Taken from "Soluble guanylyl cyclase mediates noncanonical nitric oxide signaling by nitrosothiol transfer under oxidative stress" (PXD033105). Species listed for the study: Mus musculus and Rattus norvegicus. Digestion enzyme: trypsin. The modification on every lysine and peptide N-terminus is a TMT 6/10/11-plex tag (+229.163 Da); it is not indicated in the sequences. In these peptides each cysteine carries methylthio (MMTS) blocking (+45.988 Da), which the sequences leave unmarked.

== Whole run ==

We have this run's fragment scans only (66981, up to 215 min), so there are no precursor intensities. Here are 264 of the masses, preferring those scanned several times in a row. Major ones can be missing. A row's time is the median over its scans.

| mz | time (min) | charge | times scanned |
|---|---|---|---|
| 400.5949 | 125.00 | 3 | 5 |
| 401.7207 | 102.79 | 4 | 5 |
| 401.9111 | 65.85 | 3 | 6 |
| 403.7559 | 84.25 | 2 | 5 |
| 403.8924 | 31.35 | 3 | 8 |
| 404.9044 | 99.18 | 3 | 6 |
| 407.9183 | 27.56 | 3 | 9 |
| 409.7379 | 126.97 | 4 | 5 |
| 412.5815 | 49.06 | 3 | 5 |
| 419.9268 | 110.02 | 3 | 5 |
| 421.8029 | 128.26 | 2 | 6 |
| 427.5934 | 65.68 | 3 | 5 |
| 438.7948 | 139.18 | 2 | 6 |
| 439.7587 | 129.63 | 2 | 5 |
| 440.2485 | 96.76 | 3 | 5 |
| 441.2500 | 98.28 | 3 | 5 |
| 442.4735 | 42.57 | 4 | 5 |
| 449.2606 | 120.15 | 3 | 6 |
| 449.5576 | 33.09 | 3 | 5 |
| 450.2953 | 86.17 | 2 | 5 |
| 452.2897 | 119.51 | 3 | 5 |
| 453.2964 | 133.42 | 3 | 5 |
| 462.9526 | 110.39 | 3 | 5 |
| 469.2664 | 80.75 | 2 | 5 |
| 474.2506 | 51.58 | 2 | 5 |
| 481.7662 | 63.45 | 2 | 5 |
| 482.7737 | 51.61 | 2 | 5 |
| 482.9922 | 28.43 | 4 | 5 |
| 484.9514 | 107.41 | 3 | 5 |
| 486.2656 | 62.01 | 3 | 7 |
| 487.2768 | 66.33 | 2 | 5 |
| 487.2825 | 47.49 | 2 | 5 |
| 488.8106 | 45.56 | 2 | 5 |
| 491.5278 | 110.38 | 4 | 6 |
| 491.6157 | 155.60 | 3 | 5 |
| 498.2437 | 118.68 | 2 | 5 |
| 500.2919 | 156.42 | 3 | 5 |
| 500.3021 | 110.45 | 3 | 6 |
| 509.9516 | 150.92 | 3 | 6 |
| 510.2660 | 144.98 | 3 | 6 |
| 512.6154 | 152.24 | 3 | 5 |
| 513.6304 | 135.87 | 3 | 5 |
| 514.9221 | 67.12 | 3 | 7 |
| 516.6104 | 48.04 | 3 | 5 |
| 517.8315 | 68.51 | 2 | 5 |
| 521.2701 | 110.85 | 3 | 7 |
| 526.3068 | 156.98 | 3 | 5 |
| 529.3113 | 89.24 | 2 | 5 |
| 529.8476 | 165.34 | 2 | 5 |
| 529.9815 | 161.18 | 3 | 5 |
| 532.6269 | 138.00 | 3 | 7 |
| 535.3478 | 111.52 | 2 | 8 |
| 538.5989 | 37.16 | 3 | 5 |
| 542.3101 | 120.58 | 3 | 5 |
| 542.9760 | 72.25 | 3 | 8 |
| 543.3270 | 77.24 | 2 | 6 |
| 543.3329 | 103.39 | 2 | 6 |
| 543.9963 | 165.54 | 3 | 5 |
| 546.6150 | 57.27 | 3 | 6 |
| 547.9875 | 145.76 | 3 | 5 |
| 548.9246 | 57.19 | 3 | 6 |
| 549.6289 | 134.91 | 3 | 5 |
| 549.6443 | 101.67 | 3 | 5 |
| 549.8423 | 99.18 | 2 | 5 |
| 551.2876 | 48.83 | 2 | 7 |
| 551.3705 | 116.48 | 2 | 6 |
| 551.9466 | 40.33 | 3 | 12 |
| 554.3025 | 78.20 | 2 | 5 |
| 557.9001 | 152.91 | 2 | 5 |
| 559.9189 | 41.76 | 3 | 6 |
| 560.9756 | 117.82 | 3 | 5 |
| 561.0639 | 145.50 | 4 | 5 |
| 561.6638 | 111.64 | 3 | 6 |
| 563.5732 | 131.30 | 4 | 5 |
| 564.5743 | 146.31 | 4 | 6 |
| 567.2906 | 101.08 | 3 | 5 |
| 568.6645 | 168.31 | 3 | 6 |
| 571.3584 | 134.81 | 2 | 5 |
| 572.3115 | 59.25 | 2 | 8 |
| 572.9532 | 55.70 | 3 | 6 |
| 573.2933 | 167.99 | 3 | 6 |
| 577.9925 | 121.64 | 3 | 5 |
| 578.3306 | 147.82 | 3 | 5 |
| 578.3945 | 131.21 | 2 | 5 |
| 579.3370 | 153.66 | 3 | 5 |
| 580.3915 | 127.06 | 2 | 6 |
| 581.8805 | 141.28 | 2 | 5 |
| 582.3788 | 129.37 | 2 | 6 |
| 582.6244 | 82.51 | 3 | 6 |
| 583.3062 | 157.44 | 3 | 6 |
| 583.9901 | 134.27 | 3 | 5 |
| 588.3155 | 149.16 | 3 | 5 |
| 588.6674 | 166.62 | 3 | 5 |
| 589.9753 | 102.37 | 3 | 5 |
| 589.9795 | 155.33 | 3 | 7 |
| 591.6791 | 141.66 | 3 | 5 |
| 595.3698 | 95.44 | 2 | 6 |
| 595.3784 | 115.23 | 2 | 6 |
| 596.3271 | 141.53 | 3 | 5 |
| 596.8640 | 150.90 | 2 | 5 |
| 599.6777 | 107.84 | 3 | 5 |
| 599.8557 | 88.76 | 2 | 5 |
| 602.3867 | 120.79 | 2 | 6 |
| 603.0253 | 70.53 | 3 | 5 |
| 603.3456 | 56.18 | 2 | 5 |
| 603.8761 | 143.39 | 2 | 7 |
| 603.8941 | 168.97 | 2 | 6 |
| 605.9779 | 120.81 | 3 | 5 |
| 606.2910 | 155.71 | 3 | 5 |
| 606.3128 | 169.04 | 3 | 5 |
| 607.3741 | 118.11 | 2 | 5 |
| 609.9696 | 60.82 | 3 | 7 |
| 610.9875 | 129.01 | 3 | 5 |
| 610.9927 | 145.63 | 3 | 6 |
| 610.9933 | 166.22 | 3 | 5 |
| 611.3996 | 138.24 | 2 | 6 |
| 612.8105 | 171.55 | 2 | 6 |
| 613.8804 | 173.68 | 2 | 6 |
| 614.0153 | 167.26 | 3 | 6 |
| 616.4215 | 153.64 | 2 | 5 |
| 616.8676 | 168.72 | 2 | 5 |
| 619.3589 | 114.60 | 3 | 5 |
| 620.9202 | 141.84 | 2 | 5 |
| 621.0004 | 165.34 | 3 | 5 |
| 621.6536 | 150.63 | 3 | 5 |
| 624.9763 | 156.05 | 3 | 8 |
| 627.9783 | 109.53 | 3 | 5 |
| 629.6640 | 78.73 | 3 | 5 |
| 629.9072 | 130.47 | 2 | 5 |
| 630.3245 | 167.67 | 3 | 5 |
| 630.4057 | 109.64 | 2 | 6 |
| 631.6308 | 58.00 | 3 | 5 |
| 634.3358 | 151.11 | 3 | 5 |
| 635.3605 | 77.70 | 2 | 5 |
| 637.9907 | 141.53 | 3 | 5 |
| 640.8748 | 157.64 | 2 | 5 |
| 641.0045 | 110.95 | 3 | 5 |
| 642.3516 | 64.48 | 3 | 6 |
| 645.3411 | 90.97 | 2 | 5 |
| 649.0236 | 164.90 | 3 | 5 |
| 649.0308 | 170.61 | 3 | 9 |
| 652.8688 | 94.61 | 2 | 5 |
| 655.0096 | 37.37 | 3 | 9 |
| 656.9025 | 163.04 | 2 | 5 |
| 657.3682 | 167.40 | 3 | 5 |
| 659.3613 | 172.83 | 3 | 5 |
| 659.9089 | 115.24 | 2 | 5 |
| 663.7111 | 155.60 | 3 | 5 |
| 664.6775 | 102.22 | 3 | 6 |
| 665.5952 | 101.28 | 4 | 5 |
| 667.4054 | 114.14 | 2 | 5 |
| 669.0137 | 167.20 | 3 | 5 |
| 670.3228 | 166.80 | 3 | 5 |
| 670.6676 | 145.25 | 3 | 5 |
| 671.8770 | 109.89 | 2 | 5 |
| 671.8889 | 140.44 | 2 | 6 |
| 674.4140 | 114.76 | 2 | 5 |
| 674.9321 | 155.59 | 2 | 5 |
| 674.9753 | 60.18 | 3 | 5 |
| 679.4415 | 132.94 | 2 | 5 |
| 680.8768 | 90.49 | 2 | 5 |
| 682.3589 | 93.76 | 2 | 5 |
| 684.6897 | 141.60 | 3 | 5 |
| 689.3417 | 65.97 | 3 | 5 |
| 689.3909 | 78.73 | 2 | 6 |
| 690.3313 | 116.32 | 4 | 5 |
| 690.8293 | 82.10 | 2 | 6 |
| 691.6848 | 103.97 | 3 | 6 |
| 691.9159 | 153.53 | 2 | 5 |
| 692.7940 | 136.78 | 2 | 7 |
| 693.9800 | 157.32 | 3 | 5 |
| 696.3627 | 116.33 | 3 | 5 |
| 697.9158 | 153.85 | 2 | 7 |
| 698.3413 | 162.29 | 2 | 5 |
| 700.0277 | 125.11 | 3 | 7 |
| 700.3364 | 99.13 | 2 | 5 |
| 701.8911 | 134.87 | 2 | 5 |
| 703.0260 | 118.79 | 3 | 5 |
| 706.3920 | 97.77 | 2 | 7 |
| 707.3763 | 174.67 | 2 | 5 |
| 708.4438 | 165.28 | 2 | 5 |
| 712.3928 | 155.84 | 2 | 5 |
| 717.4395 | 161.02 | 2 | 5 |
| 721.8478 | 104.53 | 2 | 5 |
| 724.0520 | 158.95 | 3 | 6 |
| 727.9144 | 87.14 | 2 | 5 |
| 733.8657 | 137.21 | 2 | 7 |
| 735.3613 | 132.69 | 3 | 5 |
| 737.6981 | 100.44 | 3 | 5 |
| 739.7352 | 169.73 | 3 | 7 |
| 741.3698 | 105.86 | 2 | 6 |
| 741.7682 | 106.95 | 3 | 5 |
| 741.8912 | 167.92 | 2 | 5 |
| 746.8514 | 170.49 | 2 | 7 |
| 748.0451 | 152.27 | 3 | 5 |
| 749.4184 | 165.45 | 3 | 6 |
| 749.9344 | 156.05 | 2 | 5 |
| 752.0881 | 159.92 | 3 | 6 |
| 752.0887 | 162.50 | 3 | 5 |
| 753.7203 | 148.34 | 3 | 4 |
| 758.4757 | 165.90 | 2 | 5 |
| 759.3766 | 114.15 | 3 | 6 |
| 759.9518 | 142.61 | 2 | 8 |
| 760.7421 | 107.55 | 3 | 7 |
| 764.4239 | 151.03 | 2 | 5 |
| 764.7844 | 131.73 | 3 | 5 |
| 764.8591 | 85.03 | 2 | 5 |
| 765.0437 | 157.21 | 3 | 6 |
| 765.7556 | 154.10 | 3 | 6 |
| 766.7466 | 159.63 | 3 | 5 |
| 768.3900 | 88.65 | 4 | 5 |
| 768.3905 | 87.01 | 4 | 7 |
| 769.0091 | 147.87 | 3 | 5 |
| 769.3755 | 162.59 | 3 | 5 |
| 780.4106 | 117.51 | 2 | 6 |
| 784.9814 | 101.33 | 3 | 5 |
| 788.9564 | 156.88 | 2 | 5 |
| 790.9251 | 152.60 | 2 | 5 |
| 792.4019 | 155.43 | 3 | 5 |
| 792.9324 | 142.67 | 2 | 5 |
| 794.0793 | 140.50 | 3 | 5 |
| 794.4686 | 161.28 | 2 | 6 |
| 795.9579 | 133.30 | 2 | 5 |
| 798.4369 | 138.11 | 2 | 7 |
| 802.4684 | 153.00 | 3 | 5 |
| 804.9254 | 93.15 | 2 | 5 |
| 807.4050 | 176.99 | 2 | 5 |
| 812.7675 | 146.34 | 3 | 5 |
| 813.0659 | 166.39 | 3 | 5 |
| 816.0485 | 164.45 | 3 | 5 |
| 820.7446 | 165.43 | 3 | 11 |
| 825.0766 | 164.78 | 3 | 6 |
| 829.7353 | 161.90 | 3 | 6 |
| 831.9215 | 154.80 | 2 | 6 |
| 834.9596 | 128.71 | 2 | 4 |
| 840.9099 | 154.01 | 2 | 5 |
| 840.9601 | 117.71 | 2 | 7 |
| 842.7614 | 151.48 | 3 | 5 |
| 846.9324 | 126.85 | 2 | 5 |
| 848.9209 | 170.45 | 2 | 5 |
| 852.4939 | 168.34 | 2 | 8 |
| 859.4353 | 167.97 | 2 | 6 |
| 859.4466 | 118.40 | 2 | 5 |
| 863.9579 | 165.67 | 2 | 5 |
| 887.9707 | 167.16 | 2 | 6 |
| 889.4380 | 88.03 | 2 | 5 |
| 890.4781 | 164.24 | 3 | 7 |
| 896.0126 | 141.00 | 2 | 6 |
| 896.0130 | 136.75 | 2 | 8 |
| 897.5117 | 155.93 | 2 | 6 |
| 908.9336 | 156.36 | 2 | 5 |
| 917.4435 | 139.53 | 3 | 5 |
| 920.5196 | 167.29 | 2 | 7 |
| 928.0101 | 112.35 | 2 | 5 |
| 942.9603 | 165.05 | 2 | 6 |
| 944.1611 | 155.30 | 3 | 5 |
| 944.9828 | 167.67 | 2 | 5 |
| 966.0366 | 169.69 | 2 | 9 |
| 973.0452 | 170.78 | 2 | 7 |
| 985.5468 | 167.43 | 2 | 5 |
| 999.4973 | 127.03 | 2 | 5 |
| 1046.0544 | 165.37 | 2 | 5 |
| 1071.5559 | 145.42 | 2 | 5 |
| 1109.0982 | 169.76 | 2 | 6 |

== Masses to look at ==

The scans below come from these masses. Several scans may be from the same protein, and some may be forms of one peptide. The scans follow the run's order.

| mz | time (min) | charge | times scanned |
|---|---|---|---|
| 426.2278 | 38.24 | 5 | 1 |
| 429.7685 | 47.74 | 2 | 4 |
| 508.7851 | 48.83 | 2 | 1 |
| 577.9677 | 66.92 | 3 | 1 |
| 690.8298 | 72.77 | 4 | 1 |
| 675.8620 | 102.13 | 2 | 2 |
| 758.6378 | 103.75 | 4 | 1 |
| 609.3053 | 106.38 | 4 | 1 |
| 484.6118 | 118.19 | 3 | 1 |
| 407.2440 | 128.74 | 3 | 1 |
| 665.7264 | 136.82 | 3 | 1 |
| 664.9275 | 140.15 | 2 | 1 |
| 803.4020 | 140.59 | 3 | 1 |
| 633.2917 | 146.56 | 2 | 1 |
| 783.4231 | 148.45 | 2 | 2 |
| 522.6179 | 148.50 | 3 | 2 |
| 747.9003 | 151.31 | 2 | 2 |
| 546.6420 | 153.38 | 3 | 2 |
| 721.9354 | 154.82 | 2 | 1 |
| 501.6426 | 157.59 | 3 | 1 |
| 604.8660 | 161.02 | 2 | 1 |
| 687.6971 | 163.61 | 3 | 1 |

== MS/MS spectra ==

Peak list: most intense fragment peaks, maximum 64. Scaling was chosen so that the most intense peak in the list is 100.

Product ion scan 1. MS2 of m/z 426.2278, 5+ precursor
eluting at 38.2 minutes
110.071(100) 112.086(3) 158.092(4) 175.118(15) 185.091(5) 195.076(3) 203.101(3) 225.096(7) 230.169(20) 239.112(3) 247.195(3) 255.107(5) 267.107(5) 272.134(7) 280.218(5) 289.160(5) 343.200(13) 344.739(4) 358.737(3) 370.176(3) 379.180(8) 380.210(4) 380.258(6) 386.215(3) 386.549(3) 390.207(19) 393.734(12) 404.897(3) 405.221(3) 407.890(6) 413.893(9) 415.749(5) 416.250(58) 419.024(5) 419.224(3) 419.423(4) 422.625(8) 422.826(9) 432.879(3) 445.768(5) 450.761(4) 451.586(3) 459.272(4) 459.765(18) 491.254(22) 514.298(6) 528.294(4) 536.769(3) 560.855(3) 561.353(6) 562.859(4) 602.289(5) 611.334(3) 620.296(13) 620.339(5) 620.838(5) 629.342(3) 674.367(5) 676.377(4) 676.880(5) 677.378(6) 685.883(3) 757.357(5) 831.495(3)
Proposed peptide: KEDSHTTLHETTNR (confident, 99%)
Protein: Phospholipid phosphatase 1 (Plpp1, O08564, Rattus norvegicus)
Ion assignments: 110.071 imm. H, 112.086 imm. R-NH3, 158.092 y1-NH3, 175.118 y1, 185.091 int(TT-H2O), 203.101 int(TT), 225.096 int(SH), 230.169 whole tag, 239.112 int(HT), 267.107 int(HE), 272.134 y2-NH3, 289.160 y2, 358.737 b2^2, 370.176 y6-H2O^2, 379.180 y6^2, 386.215 b6^3, 386.549 b6^3 M+1, 390.207 y3, 416.250 b3^2, 422.625 p-H2O^5, 422.826 p-NH3^5, 432.879 y11^3, 450.761 b4-H2O^2, 459.765 b4^2, 491.254 y4, 528.294 b5^2, 536.769 y9^2, 602.289 y5-H2O, 620.296 y5, 620.339 b7-H2O^2, 620.838 b7-H2O^2 M+1, 629.342 b7^2, 676.880 b8-H2O^2, 677.378 b8-H2O^2 M+1, 685.883 b8^2, 757.357 y6, 831.495 b3

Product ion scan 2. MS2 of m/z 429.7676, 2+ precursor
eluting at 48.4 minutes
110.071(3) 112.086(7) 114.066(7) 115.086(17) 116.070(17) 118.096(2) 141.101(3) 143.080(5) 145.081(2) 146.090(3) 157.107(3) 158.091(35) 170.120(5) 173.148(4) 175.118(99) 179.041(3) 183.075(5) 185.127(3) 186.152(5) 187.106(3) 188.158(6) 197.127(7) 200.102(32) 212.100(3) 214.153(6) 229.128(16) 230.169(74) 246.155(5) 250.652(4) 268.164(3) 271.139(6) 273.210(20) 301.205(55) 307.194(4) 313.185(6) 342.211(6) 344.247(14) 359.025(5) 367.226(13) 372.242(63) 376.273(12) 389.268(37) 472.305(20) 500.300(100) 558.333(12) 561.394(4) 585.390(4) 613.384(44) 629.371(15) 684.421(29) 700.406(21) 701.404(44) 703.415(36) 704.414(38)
Proposed peptide: unknown

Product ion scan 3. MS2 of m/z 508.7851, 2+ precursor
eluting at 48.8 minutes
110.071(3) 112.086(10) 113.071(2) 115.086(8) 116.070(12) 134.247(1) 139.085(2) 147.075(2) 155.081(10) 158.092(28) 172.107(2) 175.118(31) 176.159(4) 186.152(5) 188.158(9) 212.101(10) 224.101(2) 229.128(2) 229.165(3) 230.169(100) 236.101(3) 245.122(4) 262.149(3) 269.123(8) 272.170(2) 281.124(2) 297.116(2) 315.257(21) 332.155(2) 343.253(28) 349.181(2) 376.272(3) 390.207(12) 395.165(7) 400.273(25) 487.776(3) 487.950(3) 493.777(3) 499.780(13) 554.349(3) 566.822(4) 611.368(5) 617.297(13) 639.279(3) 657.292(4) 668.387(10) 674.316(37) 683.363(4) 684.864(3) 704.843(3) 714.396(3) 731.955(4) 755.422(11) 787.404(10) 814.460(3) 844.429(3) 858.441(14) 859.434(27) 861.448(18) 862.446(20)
Proposed peptide: LGPGGGSSR (confident, 99%)
Protein: Transmembrane protein 11, mitochondrial (Tmem11, B0BN86, Rattus norvegicus)
Ion assignments: 112.086 imm. R-NH3, 155.081 int(GP), 158.092 y1-NH3, 175.118 y1, 212.101 int(GPG), 230.169 whole tag, 245.122 y2-NH3, 262.149 y2, 269.123 int(GPGG), 315.257 a1, 332.155 y3-NH3, 343.253 b1, 349.181 y3, 400.273 b2, 499.780 p-H2O^2, 554.349 b4, 611.368 b5, 617.297 y7, 657.292 y8-NH3, 668.387 b6, 674.316 y8, 755.422 b7

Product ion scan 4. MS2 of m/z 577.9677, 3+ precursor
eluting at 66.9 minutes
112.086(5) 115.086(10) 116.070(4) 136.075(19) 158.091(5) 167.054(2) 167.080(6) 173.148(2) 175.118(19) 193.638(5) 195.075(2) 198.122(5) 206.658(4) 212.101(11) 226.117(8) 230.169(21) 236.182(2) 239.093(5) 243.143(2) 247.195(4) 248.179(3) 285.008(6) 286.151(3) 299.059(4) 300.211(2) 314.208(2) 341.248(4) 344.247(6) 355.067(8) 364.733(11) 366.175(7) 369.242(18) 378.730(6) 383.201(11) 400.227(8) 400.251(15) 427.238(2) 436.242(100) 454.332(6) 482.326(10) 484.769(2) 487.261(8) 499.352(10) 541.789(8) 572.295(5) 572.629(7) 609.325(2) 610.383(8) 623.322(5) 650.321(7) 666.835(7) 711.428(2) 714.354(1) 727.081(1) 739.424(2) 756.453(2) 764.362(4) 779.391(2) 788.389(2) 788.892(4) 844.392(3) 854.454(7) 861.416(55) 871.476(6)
Proposed peptide: RLQEDPNYSPQR (confident, 99%)
Protein: Large proline-rich protein BAG6 (Bag6, Q6MG49, Rattus norvegicus)
Ion assignments: 112.086 imm. R-NH3, 136.075 imm. Y, 158.091 y1-NH3, 175.118 y1, 193.638 b1^2, 198.122 int(PQ-CO), 212.101 int(PN), 226.117 int(PQ), 230.169 whole tag, 286.151 y2-NH3, 314.208 b3^2, 378.730 b4^2, 383.201 y3-NH3, 400.227 y3, 427.238 b5-H2O^2, 436.242 b5^2, 482.326 b2-NH3, 484.769 b6^2, 487.261 y4, 499.352 b2, 541.789 b7^2, 572.295 p-NH3^3, 572.629 p-NH3^3 M+1, 610.383 b3-NH3, 623.322 b8^2, 650.321 y5, 666.835 b9^2, 739.424 b4-NH3, 756.453 b4, 764.362 y6, 779.391 b11^2, 844.392 y7-NH3, 854.454 b5-NH3, 861.416 y7, 871.476 b5

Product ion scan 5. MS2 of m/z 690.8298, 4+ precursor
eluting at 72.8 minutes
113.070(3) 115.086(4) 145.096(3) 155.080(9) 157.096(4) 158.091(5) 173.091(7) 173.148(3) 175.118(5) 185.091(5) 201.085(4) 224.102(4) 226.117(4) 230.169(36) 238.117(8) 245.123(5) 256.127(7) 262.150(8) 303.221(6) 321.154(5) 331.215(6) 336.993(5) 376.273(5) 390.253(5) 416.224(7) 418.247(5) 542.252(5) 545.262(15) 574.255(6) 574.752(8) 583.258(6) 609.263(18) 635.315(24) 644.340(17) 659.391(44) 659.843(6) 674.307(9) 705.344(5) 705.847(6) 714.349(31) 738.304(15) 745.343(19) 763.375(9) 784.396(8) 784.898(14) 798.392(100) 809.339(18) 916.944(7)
Proposed peptide: TSPEPQREDASPAPGTTAEEAM[+15.9949]SR (fairly confident, 90%)
Protein: Large proline-rich protein BAG6 (Bag6, Q6MG49, Rattus norvegicus)
Ion assignments: 145.096 int(TA-CO), 155.080 int(PG), 157.096 int(SP-CO), 158.091 y1-NH3, 173.091 int(TA), 175.118 y1, 185.091 int(SP), 201.085 int(AE), 226.117 int(PQ), 230.169 whole tag, 238.117 int(ASP-H2O), 245.123 y2-NH3, 256.127 int(ASP), 262.150 y2, 303.221 a1, 331.215 b1, 390.253 a2, 416.224 y4-CH4SO, 418.247 b2, 545.262 y5-CH4SO, 574.255 y11-H2O^2, 574.752 y11-H2O^2 M+1, 583.258 y11^2, 609.263 y5, 635.315 b9^2, 644.340 b4, 674.307 y6-CH4SO, 705.344 b11-H2O^2, 705.847 b11-H2O^2 M+1, 714.349 b11^2, 738.304 y6, 745.343 y7-CH4SO, 798.392 b13^2, 809.339 y7, 916.944 b16-H2O^2

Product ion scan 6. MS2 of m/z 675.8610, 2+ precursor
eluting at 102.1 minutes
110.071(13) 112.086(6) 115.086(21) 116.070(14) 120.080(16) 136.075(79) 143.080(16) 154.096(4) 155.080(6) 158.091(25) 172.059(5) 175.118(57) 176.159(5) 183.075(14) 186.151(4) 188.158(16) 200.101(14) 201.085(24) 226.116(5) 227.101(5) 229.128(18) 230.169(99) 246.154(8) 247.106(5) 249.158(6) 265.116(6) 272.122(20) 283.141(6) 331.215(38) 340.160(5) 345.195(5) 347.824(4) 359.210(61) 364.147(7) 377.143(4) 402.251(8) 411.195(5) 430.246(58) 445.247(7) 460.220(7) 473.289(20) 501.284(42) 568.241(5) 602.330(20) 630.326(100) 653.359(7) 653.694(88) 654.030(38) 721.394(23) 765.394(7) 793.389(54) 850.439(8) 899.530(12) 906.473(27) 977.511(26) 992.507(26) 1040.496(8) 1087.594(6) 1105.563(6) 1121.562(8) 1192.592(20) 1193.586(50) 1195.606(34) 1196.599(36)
Proposed peptide: EAAEYIAQAR (confident, 99%)
Protein: Peroxisomal biogenesis factor 3 (Pex3, Q9JJK4, Rattus norvegicus)
Ion assignments: 112.086 imm. R-NH3, 115.086 int(AA-CO), 136.075 imm. Y, 143.080 int(AA), 158.091 y1-NH3, 175.118 y1, 183.075 int(AE-H2O), 200.101 int(AQ), 201.085 int(AE), 229.128 y2-NH3, 230.169 whole tag, 246.154 y2, 272.122 int(AAE), 331.215 a1, 359.210 b1, 364.147 int(AEY), 402.251 a2, 430.246 b2, 445.247 y4, 473.289 a3, 501.284 b3, 602.330 a4, 630.326 b4, 721.394 y6, 765.394 a5, 793.389 b5, 850.439 y7, 906.473 b6, 977.511 b7, 992.507 y9, 1105.563 b8

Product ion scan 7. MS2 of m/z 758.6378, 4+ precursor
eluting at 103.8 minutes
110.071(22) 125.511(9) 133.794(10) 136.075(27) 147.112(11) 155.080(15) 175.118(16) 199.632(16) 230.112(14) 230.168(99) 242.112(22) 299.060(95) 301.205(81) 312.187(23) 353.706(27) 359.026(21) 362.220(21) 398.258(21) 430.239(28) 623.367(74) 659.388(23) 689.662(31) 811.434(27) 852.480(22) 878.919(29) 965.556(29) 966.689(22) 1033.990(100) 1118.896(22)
Proposed peptide: APPQTQLPSGASSGTGSASATHGGGPLPGTR (fairly confident, 90%)
Protein: Large proline-rich protein BAG6 (Bag6, Q6MG49, Rattus norvegicus)
Ion assignments: 110.071 imm. H, 155.080 int(GP), 175.118 y1, 230.112 int(QT), 230.168 whole tag, 242.112 int(PSG), 301.205 b1, 398.258 b2, 430.239 y4, 623.367 b4, 689.662 y24^3, 811.434 y9, 852.480 b6, 965.556 b7, 1033.990 y24^2

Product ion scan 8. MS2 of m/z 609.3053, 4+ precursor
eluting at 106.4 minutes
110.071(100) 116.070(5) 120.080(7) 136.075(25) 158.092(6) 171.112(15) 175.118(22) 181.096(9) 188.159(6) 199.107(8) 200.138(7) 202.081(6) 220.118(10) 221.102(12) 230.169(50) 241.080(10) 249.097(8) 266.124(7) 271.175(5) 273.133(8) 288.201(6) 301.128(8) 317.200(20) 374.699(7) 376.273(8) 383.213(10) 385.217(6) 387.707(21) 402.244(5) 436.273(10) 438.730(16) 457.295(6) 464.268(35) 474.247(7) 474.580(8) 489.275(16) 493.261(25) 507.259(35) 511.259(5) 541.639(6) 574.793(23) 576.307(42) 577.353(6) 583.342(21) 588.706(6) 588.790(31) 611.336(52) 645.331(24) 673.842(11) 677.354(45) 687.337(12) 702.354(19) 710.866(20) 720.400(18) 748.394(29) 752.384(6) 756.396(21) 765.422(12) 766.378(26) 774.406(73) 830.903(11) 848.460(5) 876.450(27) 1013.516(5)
Proposed peptide: SFFHQHYLGGQEPTSSNIR (confident, 99%)
Protein: Large proline-rich protein BAG6 (Bag6, Q6MG49, Rattus norvegicus)
Ion assignments: 110.071 imm. H, 120.080 imm. F, 136.075 imm. Y, 158.092 y1-NH3, 171.112 int(LG), 175.118 y1, 181.096 int(PT-H2O), 199.107 int(PT), 202.081 int(SN), 230.169 whole tag, 266.124 int(HQ), 271.175 y2-NH3, 273.133 int(HY-CO), 288.201 y2, 301.128 int(HY), 317.200 b1, 374.699 b4^2, 385.217 y3-NH3, 387.707 y7^2, 402.244 y3, 436.273 a2, 438.730 b5^2, 464.268 b2, 489.275 y4, 507.259 b6^2, 511.259 b11^3, 576.307 y5, 583.342 a3, 588.790 b7^2, 611.336 b3, 645.331 b8^2, 673.842 b9^2, 677.354 y6, 702.354 b10^2, 720.400 a4, 748.394 b4, 756.396 y7-H2O, 766.378 b11^2, 774.406 y7, 830.903 b12^2, 848.460 a5, 876.450 b5, 1013.516 b6

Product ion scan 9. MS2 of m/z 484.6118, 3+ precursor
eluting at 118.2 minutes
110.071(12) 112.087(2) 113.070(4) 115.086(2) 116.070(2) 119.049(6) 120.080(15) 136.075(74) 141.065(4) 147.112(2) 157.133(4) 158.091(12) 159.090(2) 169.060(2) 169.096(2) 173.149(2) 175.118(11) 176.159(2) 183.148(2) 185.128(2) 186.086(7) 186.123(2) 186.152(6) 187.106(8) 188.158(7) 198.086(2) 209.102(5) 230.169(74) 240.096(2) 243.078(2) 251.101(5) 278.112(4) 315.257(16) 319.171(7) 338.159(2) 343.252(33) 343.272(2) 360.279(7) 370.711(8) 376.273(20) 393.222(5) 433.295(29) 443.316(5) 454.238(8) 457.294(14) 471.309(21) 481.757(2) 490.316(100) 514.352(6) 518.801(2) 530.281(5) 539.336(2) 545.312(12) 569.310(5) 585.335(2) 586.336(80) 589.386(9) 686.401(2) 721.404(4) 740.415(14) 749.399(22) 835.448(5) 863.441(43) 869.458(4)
Proposed peptide: LQDYNVGGK (confident, 99%)
Protein: Large proline-rich protein BAG6 (Bag6, Q6MG49, Rattus norvegicus)
Ion assignments: 136.075 imm. Y, 230.169 whole tag, 278.112 int(YN), 315.257 a1, 343.252 b1, 376.273 y1, 433.295 y2, 443.316 a2, 471.309 b2, 490.316 y3, 569.310 b3-NH3, 586.336 b3, 589.386 y4, 686.401 y5-NH3, 721.404 a4, 749.399 b4, 835.448 a5, 863.441 b5

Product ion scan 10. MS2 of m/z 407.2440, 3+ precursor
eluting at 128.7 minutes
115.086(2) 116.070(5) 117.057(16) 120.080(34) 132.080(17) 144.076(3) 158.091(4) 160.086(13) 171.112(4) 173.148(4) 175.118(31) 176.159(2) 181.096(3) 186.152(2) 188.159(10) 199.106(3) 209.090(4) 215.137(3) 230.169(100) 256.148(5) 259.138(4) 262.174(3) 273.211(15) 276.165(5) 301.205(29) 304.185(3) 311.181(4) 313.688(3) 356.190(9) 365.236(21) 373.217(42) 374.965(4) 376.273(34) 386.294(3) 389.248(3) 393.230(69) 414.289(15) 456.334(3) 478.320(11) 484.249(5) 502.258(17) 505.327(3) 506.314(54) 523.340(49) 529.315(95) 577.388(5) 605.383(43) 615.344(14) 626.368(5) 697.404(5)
Proposed peptide: YIVIEPTR (confident, 99%)
Protein: Transmembrane protein 11, mitochondrial (Tmem11, B0BN86, Rattus norvegicus)
Ion assignments: 158.091 y1-NH3, 175.118 y1, 230.169 whole tag, 259.138 y2-NH3, 276.165 y2, 356.190 y3-NH3, 365.236 a1, 373.217 y3, 393.230 b1, 478.320 a2, 484.249 y4-H2O, 502.258 y4, 506.314 b2, 577.388 a3, 605.383 b3, 615.344 y5

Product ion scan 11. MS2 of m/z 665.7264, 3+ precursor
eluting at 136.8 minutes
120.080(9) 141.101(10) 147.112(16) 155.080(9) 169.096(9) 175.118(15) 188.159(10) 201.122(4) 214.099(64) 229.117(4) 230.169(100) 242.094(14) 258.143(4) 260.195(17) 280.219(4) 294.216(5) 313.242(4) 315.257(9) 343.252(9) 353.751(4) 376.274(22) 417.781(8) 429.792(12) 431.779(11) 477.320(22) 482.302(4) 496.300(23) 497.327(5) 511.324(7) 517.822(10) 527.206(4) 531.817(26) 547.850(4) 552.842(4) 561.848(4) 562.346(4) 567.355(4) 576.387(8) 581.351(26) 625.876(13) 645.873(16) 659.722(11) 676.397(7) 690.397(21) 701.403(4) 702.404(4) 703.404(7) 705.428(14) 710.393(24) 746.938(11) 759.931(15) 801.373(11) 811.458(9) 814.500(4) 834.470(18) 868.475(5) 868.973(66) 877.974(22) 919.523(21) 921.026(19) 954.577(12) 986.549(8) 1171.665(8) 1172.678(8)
Proposed peptide: KFQEAVEEVTK (confident, 99%)
Protein: Endoplasmic reticulum mannosyl-oligosaccharide 1,2-alpha-mannosidase (Man1b1, B2GUY0, Rattus norvegicus)
Ion assignments: 120.080 imm. F, 230.169 whole tag, 294.216 b1^2, 376.274 y1, 431.779 b3^2, 477.320 y2, 496.300 b4^2, 531.817 b5^2, 576.387 y3, 581.351 b6^2, 645.873 b7^2, 659.722 p-H2O^3, 705.428 y4, 710.393 b8^2, 759.931 b9^2, 834.470 y5

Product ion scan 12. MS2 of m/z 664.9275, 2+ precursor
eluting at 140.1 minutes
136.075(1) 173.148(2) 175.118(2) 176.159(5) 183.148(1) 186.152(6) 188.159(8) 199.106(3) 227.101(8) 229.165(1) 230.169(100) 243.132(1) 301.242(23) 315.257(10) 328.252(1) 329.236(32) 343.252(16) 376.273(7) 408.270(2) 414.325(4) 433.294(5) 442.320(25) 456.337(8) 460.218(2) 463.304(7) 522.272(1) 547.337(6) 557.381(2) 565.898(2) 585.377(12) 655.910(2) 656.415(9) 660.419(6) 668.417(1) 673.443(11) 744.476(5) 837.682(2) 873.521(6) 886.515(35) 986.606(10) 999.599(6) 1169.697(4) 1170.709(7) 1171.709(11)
Proposed peptide: IIEAPISK (confident, 99%)
Protein: High mobility group nucleosome-binding domain-containing protein 5 (Hmgn5, B4F777, Rattus norvegicus)
Ion assignments: 230.169 whole tag, 315.257 a1, 343.252 b1, 376.273 y1, 456.337 b2, 463.304 y2, 557.381 a3, 585.377 b3, 656.415 b4, 673.443 y4, 744.476 y5, 873.521 y6, 986.606 y7
Probably mixed in: VIPELNGK, charge 2, m/z 664.42; its peaks: 433.294 y2, 442.320 b2, 547.337 y3, 660.419 y4, 668.417 b4, 886.515 y6, 999.599 y7

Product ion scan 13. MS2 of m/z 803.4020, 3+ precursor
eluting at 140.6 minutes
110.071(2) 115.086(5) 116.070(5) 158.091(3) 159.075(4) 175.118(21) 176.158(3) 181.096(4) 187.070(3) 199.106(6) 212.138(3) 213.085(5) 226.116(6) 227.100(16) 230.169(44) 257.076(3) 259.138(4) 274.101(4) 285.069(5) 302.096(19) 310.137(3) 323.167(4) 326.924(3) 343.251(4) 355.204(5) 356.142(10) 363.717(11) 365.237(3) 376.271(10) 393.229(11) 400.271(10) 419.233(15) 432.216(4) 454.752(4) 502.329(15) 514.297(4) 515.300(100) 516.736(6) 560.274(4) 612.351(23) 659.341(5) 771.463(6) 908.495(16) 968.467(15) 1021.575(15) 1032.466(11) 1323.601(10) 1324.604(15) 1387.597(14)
Proposed peptide: IGDPPQALPEEPM[+15.9949]EVQGAER (confident, 99%)
Protein: Large proline-rich protein BAG6 (Bag6, Q6MG49, Rattus norvegicus)
Ion assignments: 158.091 y1-NH3, 175.118 y1, 199.106 int(PE-CO), 213.085 int(DP), 226.116 int(PQ), 227.100 int(PE), 230.169 whole tag, 310.137 int(DPP), 323.167 int(PPQ), 343.251 b1, 356.142 int(PEE), 400.271 b2, 432.216 y4, 515.300 b3, 516.736 y9^2, 560.274 y5, 612.351 b4, 659.341 y6, 908.495 b7, 968.467 y9-CH4SO, 1021.575 b8, 1032.466 y9, 1323.601 y12-CH4SO, 1324.604 y12-CH4SO M+1, 1387.597 y12

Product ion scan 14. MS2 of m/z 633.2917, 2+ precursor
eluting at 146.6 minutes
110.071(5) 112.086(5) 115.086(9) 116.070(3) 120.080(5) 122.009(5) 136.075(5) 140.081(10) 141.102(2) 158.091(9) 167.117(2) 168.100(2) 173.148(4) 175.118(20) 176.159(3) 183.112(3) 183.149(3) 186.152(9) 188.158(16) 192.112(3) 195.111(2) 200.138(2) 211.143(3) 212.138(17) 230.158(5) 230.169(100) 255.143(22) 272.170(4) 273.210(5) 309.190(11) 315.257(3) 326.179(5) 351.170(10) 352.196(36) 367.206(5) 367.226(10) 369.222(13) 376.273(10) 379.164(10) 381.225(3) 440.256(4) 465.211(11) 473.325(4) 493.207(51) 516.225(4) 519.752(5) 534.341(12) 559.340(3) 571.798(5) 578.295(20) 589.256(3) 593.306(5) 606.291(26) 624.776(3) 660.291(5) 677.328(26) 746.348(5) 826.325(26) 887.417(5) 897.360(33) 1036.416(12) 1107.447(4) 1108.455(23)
Proposed peptide: CNLACAPPR (confident, 99%)
Protein: Large proline-rich protein BAG6 (Bag6, Q6MG49, Rattus norvegicus)
Ion assignments: 112.086 imm. R-NH3, 158.091 y1-NH3, 167.117 int(PP-CO), 175.118 y1, 195.111 int(PP), 230.169 whole tag, 255.143 y2-NH3, 272.170 y2, 351.170 a1, 352.196 y3-NH3, 369.222 y3, 379.164 b1, 440.256 y4, 465.211 a2, 493.207 b2, 578.295 a3, 589.256 y5, 606.291 b3, 624.776 p-NH3^2, 660.291 y6, 677.328 b4, 826.325 b5, 887.417 y8, 897.360 b6

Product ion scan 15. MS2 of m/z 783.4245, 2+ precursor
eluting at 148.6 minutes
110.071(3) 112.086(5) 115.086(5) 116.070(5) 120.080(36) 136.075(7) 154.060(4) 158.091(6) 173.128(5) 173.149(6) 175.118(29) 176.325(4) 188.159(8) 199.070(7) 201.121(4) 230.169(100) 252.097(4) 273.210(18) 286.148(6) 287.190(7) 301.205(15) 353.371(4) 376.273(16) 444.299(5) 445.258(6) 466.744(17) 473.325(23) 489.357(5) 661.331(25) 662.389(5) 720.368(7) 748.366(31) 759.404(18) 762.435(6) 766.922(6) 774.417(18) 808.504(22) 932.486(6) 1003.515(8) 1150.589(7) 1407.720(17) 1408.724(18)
Proposed peptide: AGSSESIAAFIQR (confident, 99%)
Protein: Large proline-rich protein BAG6 (Bag6, Q6MG49, Rattus norvegicus)
Ion assignments: 112.086 imm. R-NH3, 120.080 imm. F, 158.091 y1-NH3, 175.118 y1, 230.169 whole tag, 273.210 a1, 286.148 y2-NH3, 301.205 b1, 445.258 b3, 661.331 b5, 720.368 a6, 748.366 b6, 774.417 p-H2O^2, 932.486 b8, 1003.515 b9, 1150.589 b10

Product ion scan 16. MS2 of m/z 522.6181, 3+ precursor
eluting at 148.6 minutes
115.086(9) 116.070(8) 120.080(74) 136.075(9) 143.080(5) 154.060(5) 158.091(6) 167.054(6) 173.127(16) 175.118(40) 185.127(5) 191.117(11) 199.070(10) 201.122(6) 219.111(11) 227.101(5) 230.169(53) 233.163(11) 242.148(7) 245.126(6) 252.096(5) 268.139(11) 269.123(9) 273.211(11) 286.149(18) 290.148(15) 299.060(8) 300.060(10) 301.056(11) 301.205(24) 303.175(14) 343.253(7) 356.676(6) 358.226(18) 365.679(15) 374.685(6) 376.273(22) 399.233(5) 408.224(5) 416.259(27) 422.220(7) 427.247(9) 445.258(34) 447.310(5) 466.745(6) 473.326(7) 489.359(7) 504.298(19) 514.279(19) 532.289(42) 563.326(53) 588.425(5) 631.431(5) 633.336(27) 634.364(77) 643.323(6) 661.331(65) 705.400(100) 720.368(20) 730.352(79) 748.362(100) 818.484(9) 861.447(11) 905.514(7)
The same neutral mass as scan 15, in a different charge state and at about the same time. The peaks in common include scan 15's b1, b3, b5, b6 and y1.
Proposed peptide: AGSSESIAAFIQR (confident, 99%)
Protein: Large proline-rich protein BAG6 (Bag6, Q6MG49, Rattus norvegicus)
Ion assignments: 115.086 int(AA-CO), 120.080 imm. F, 143.080 int(AA), 158.091 y1-NH3, 173.127 int(SI-CO), 175.118 y1, 185.127 int(IA), 191.117 int(AF-CO), 201.122 int(SI), 219.111 int(AF), 230.169 whole tag, 242.148 int(IQ), 273.211 a1, 286.149 y2-NH3, 290.148 int(AAF), 301.205 b1, 303.175 y2, 358.226 b2, 399.233 y3-NH3, 416.259 y3, 427.247 b3-H2O, 445.258 b3, 504.298 a4, 514.279 b4-H2O, 532.289 b4, 563.326 y4, 633.336 a5, 634.364 y5, 643.323 b5-H2O, 661.331 b5, 705.400 y6, 720.368 a6, 730.352 b6-H2O, 748.362 b6, 818.484 y7, 861.447 b7, 905.514 y8

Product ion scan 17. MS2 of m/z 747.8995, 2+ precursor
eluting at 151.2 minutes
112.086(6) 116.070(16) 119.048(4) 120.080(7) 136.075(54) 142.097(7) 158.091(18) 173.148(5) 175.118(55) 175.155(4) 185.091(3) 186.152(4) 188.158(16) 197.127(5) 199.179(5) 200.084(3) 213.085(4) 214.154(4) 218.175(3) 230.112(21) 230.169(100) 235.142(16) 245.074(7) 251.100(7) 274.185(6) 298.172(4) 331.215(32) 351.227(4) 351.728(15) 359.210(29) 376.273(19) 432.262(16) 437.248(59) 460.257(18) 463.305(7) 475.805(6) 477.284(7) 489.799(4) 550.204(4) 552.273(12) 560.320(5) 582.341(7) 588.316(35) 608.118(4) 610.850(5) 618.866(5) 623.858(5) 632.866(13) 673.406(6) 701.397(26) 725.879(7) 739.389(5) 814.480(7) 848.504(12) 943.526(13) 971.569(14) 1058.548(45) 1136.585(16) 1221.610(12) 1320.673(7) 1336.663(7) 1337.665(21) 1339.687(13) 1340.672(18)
Proposed peptide: ETQLLEDYVR (confident, 99%)
Protein: Endoplasmic reticulum mannosyl-oligosaccharide 1,2-alpha-mannosidase (Man1b1, B2GUY0, Rattus norvegicus)
Ion assignments: 112.086 imm. R-NH3, 136.075 imm. Y, 158.091 y1-NH3, 175.118 y1, 230.112 int(TQ), 230.169 whole tag, 245.074 int(ED), 274.185 y2, 331.215 a1, 359.210 b1, 432.262 a2, 437.248 y3, 460.257 b2, 552.273 y4, 560.320 a3, 588.316 b3, 673.406 a4, 701.397 b4, 739.389 p-NH3^2, 814.480 b5, 943.526 b6, 1058.548 b7, 1136.585 y9, 1221.610 b8, 1320.673 b9

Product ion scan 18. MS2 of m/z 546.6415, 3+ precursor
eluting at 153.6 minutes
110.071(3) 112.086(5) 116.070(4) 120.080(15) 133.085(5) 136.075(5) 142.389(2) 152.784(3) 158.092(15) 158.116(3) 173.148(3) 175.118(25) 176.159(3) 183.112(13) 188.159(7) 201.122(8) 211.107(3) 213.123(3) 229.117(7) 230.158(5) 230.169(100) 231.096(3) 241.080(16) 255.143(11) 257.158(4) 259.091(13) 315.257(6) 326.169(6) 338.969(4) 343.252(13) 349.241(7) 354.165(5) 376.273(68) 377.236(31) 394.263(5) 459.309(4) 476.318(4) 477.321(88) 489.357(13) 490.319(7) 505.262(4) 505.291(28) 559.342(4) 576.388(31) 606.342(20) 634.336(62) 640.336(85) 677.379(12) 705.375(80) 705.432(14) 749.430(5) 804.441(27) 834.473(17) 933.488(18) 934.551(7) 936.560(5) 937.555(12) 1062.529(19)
Relative to scan 11, this peptide measures about 357.25 Da lighter. Shared peaks include scan 11's y1, y2, y3, y4 and y5.
Proposed peptide: FQEAVEEVTK (confident, 99%)
Protein: Endoplasmic reticulum mannosyl-oligosaccharide 1,2-alpha-mannosidase (Man1b1, B2GUY0, Rattus norvegicus)
Ion assignments: 120.080 imm. F, 183.112 int(VT-H2O), 201.122 int(VT), 211.107 int(VE-H2O), 229.117 int(VE), 230.158 y2-H2O^2, 230.169 whole tag, 231.096 int(EE-CO), 241.080 int(EE-H2O), 259.091 int(EE), 349.241 a1, 376.273 y1, 377.236 b1, 459.309 y2-H2O, 477.321 y2, 505.291 b2, 576.388 y3, 606.342 a3, 634.336 b3, 677.379 a4, 705.375 b4, 705.432 y4, 804.441 b5, 834.473 y5, 933.488 b6, 1062.529 b7

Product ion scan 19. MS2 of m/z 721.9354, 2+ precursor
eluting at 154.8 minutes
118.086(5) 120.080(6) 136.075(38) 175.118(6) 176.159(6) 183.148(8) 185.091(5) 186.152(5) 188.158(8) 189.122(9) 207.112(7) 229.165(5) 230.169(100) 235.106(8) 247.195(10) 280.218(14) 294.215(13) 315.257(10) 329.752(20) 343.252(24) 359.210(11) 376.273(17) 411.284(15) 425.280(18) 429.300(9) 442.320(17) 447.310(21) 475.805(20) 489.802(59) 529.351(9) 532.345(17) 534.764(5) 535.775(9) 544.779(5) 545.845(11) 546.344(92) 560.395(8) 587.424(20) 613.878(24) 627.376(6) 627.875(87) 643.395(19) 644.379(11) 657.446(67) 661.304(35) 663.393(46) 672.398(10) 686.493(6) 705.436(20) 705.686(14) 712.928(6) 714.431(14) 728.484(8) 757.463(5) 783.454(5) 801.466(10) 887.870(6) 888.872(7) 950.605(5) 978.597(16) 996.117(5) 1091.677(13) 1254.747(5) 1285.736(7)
Proposed peptide: KVYELYAV (confident, 99%)
Protein: Transmembrane protein 11, mitochondrial (Tmem11, B0BN86, Rattus norvegicus)
Ion assignments: 118.086 y1, 136.075 imm. Y, 189.122 y2, 230.169 whole tag, 489.802 b4^2, 546.344 b5^2, 587.424 b1, 627.875 b6^2, 663.393 b7^2, 686.493 b2, 712.928 p-H2O^2, 950.605 a4, 978.597 b4, 1091.677 b5, 1254.747 b6

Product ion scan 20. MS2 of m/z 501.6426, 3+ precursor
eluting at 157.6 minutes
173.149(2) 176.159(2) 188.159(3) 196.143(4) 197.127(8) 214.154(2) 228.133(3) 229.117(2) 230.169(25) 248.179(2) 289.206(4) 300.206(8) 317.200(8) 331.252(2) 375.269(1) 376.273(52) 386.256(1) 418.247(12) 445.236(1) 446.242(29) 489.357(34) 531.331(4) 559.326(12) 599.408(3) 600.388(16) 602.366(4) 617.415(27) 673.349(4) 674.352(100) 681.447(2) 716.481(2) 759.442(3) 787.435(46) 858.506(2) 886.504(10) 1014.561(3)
Proposed peptide: SEIDLVQIK (confident, 99%)
Protein: Annexin A7 (Anxa7, Q07076, Mus musculus)
Ion assignments: 228.133 int(VQ), 229.117 int(ID), 230.169 whole tag, 289.206 a1, 317.200 b1, 376.273 y1, 418.247 a2, 446.242 b2, 489.357 y2, 531.331 a3, 559.326 b3, 599.408 y3-H2O, 600.388 y3-NH3, 617.415 y3, 674.352 b4, 716.481 y4, 759.442 a5, 787.435 b5, 858.506 a6, 886.504 b6, 1014.561 b7

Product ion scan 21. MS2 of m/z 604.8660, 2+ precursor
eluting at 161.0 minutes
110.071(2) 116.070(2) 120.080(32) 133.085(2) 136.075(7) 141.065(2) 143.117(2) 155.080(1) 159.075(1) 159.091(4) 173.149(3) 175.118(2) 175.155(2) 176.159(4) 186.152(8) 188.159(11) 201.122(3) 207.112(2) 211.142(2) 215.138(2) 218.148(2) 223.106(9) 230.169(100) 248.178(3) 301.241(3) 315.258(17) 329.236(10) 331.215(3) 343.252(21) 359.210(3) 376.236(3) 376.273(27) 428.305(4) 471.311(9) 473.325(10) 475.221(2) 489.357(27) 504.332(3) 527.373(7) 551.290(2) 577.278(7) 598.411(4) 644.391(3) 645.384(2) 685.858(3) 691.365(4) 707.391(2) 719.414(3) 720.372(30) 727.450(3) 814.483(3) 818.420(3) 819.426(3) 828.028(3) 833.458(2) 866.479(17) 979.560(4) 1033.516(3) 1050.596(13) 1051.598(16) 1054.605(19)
Proposed peptide: no peptide assigned

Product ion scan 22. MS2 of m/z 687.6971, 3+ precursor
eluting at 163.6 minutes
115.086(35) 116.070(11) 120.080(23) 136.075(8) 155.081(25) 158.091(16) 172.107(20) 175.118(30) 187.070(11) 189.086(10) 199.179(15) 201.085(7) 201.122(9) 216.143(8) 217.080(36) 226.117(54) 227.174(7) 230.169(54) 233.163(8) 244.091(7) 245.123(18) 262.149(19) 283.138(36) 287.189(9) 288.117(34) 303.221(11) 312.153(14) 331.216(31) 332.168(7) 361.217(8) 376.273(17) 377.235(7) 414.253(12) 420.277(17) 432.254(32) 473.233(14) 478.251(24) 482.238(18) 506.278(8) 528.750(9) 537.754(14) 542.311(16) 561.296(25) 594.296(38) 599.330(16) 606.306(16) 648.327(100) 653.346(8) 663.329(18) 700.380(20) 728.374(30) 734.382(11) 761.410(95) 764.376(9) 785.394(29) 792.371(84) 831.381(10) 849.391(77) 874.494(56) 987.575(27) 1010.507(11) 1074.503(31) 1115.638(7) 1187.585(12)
Proposed peptide: TM[+15.9949]QGEGPQLLLSEAVSR (confident, 99%)
Protein: Large proline-rich protein BAG6 (Bag6, Q6MG49, Rattus norvegicus)
Ion assignments: 155.081 int(GP), 158.091 y1-NH3, 172.107 y3-H2O^2, 175.118 y1, 187.070 int(GE), 189.086 int(SE-CO), 199.179 int(LL-CO), 201.085 int(EA), 201.122 int(LS), 217.080 int(SE), 226.117 int(PQ), 227.174 int(LL), 230.169 whole tag, 244.091 int(GEG), 245.123 y2-NH3, 262.149 y2, 283.138 int(GPQ), 288.117 int(SEA), 303.221 a1, 331.216 b1, 361.217 y3, 414.253 b2-CH4SO, 432.254 y4, 478.251 b2, 542.311 b3-CH4SO, 561.296 y5, 599.330 b4-CH4SO, 606.306 b3, 648.327 y6, 663.329 b4, 728.374 b5-CH4SO, 761.410 y7, 764.376 a5, 785.394 b6-CH4SO, 792.371 b5, 831.381 b6-H2O, 849.391 b6, 874.494 y8, 987.575 y9, 1010.507 b8-CH4SO, 1074.503 b8, 1115.638 y10, 1187.585 b9

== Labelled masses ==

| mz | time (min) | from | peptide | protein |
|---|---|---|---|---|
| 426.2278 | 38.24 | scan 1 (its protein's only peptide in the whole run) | KEDSHTTLHETTNR | Plpp1 (rests on one peptide) |
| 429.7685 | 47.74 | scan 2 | unassigned | - |
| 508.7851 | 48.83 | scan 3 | LGPGGGSSR | Tmem11 |
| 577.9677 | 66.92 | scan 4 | RLQEDPNYSPQR | Bag6 |
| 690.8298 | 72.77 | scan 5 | TSPEPQREDASPAPGTTAEEAM[+15.9949]SR | Bag6 |
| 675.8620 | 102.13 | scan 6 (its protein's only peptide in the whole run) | EAAEYIAQAR | Pex3 (rests on one peptide) |
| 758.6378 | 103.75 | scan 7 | APPQTQLPSGASSGTGSASATHGGGPLPGTR | Bag6 |
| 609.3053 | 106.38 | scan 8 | SFFHQHYLGGQEPTSSNIR | Bag6 |
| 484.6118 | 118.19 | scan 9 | LQDYNVGGK | Bag6 |
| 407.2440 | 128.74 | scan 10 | YIVIEPTR | Tmem11 |
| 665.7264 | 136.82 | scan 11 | KFQEAVEEVTK | Man1b1 |
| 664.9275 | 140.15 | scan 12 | IIEAPISK | Hmgn5 |
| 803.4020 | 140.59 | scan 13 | IGDPPQALPEEPM[+15.9949]EVQGAER | Bag6 |
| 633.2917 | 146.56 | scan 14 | CNLACAPPR | Bag6 |
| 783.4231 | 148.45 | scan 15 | AGSSESIAAFIQR | Bag6 |
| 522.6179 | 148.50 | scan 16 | AGSSESIAAFIQR | Bag6 |
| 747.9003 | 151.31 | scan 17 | ETQLLEDYVR | Man1b1 |
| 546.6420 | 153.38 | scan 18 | FQEAVEEVTK | Man1b1 |
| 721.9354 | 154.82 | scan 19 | KVYELYAV | Tmem11 |
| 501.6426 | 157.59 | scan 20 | SEIDLVQIK | Anxa7 |
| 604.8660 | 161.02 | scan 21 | unassigned | - |
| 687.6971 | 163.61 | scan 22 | TM[+15.9949]QGEGPQLLLSEAVSR | Bag6 |

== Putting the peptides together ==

- Scans 3, 10 and 19: 3 peptides of Transmembrane protein 11, mitochondrial (Tmem11, B0BN86, Rattus norvegicus). These scans cover residues 9-17, 57-64 and 183-190 of its 190 residues.
- Scans 4, 5, 7, 8, 9, 13, 14, 15, 16 and 22: 9 peptides of Large proline-rich protein BAG6 (Bag6, Q6MG49, Rattus norvegicus). These scans cover residues 72-80, 88-118, 340-348, 734-746, 801-819, 957-1000, 1067-1083 and 1123-1134 of its 1146 residues.
- Scans 11, 17 and 18: 3 peptides of Endoplasmic reticulum mannosyl-oligosaccharide 1,2-alpha-mannosidase (Man1b1, B2GUY0, Rattus norvegicus). These scans cover residues 374-384 and 438-447 of its 657 residues.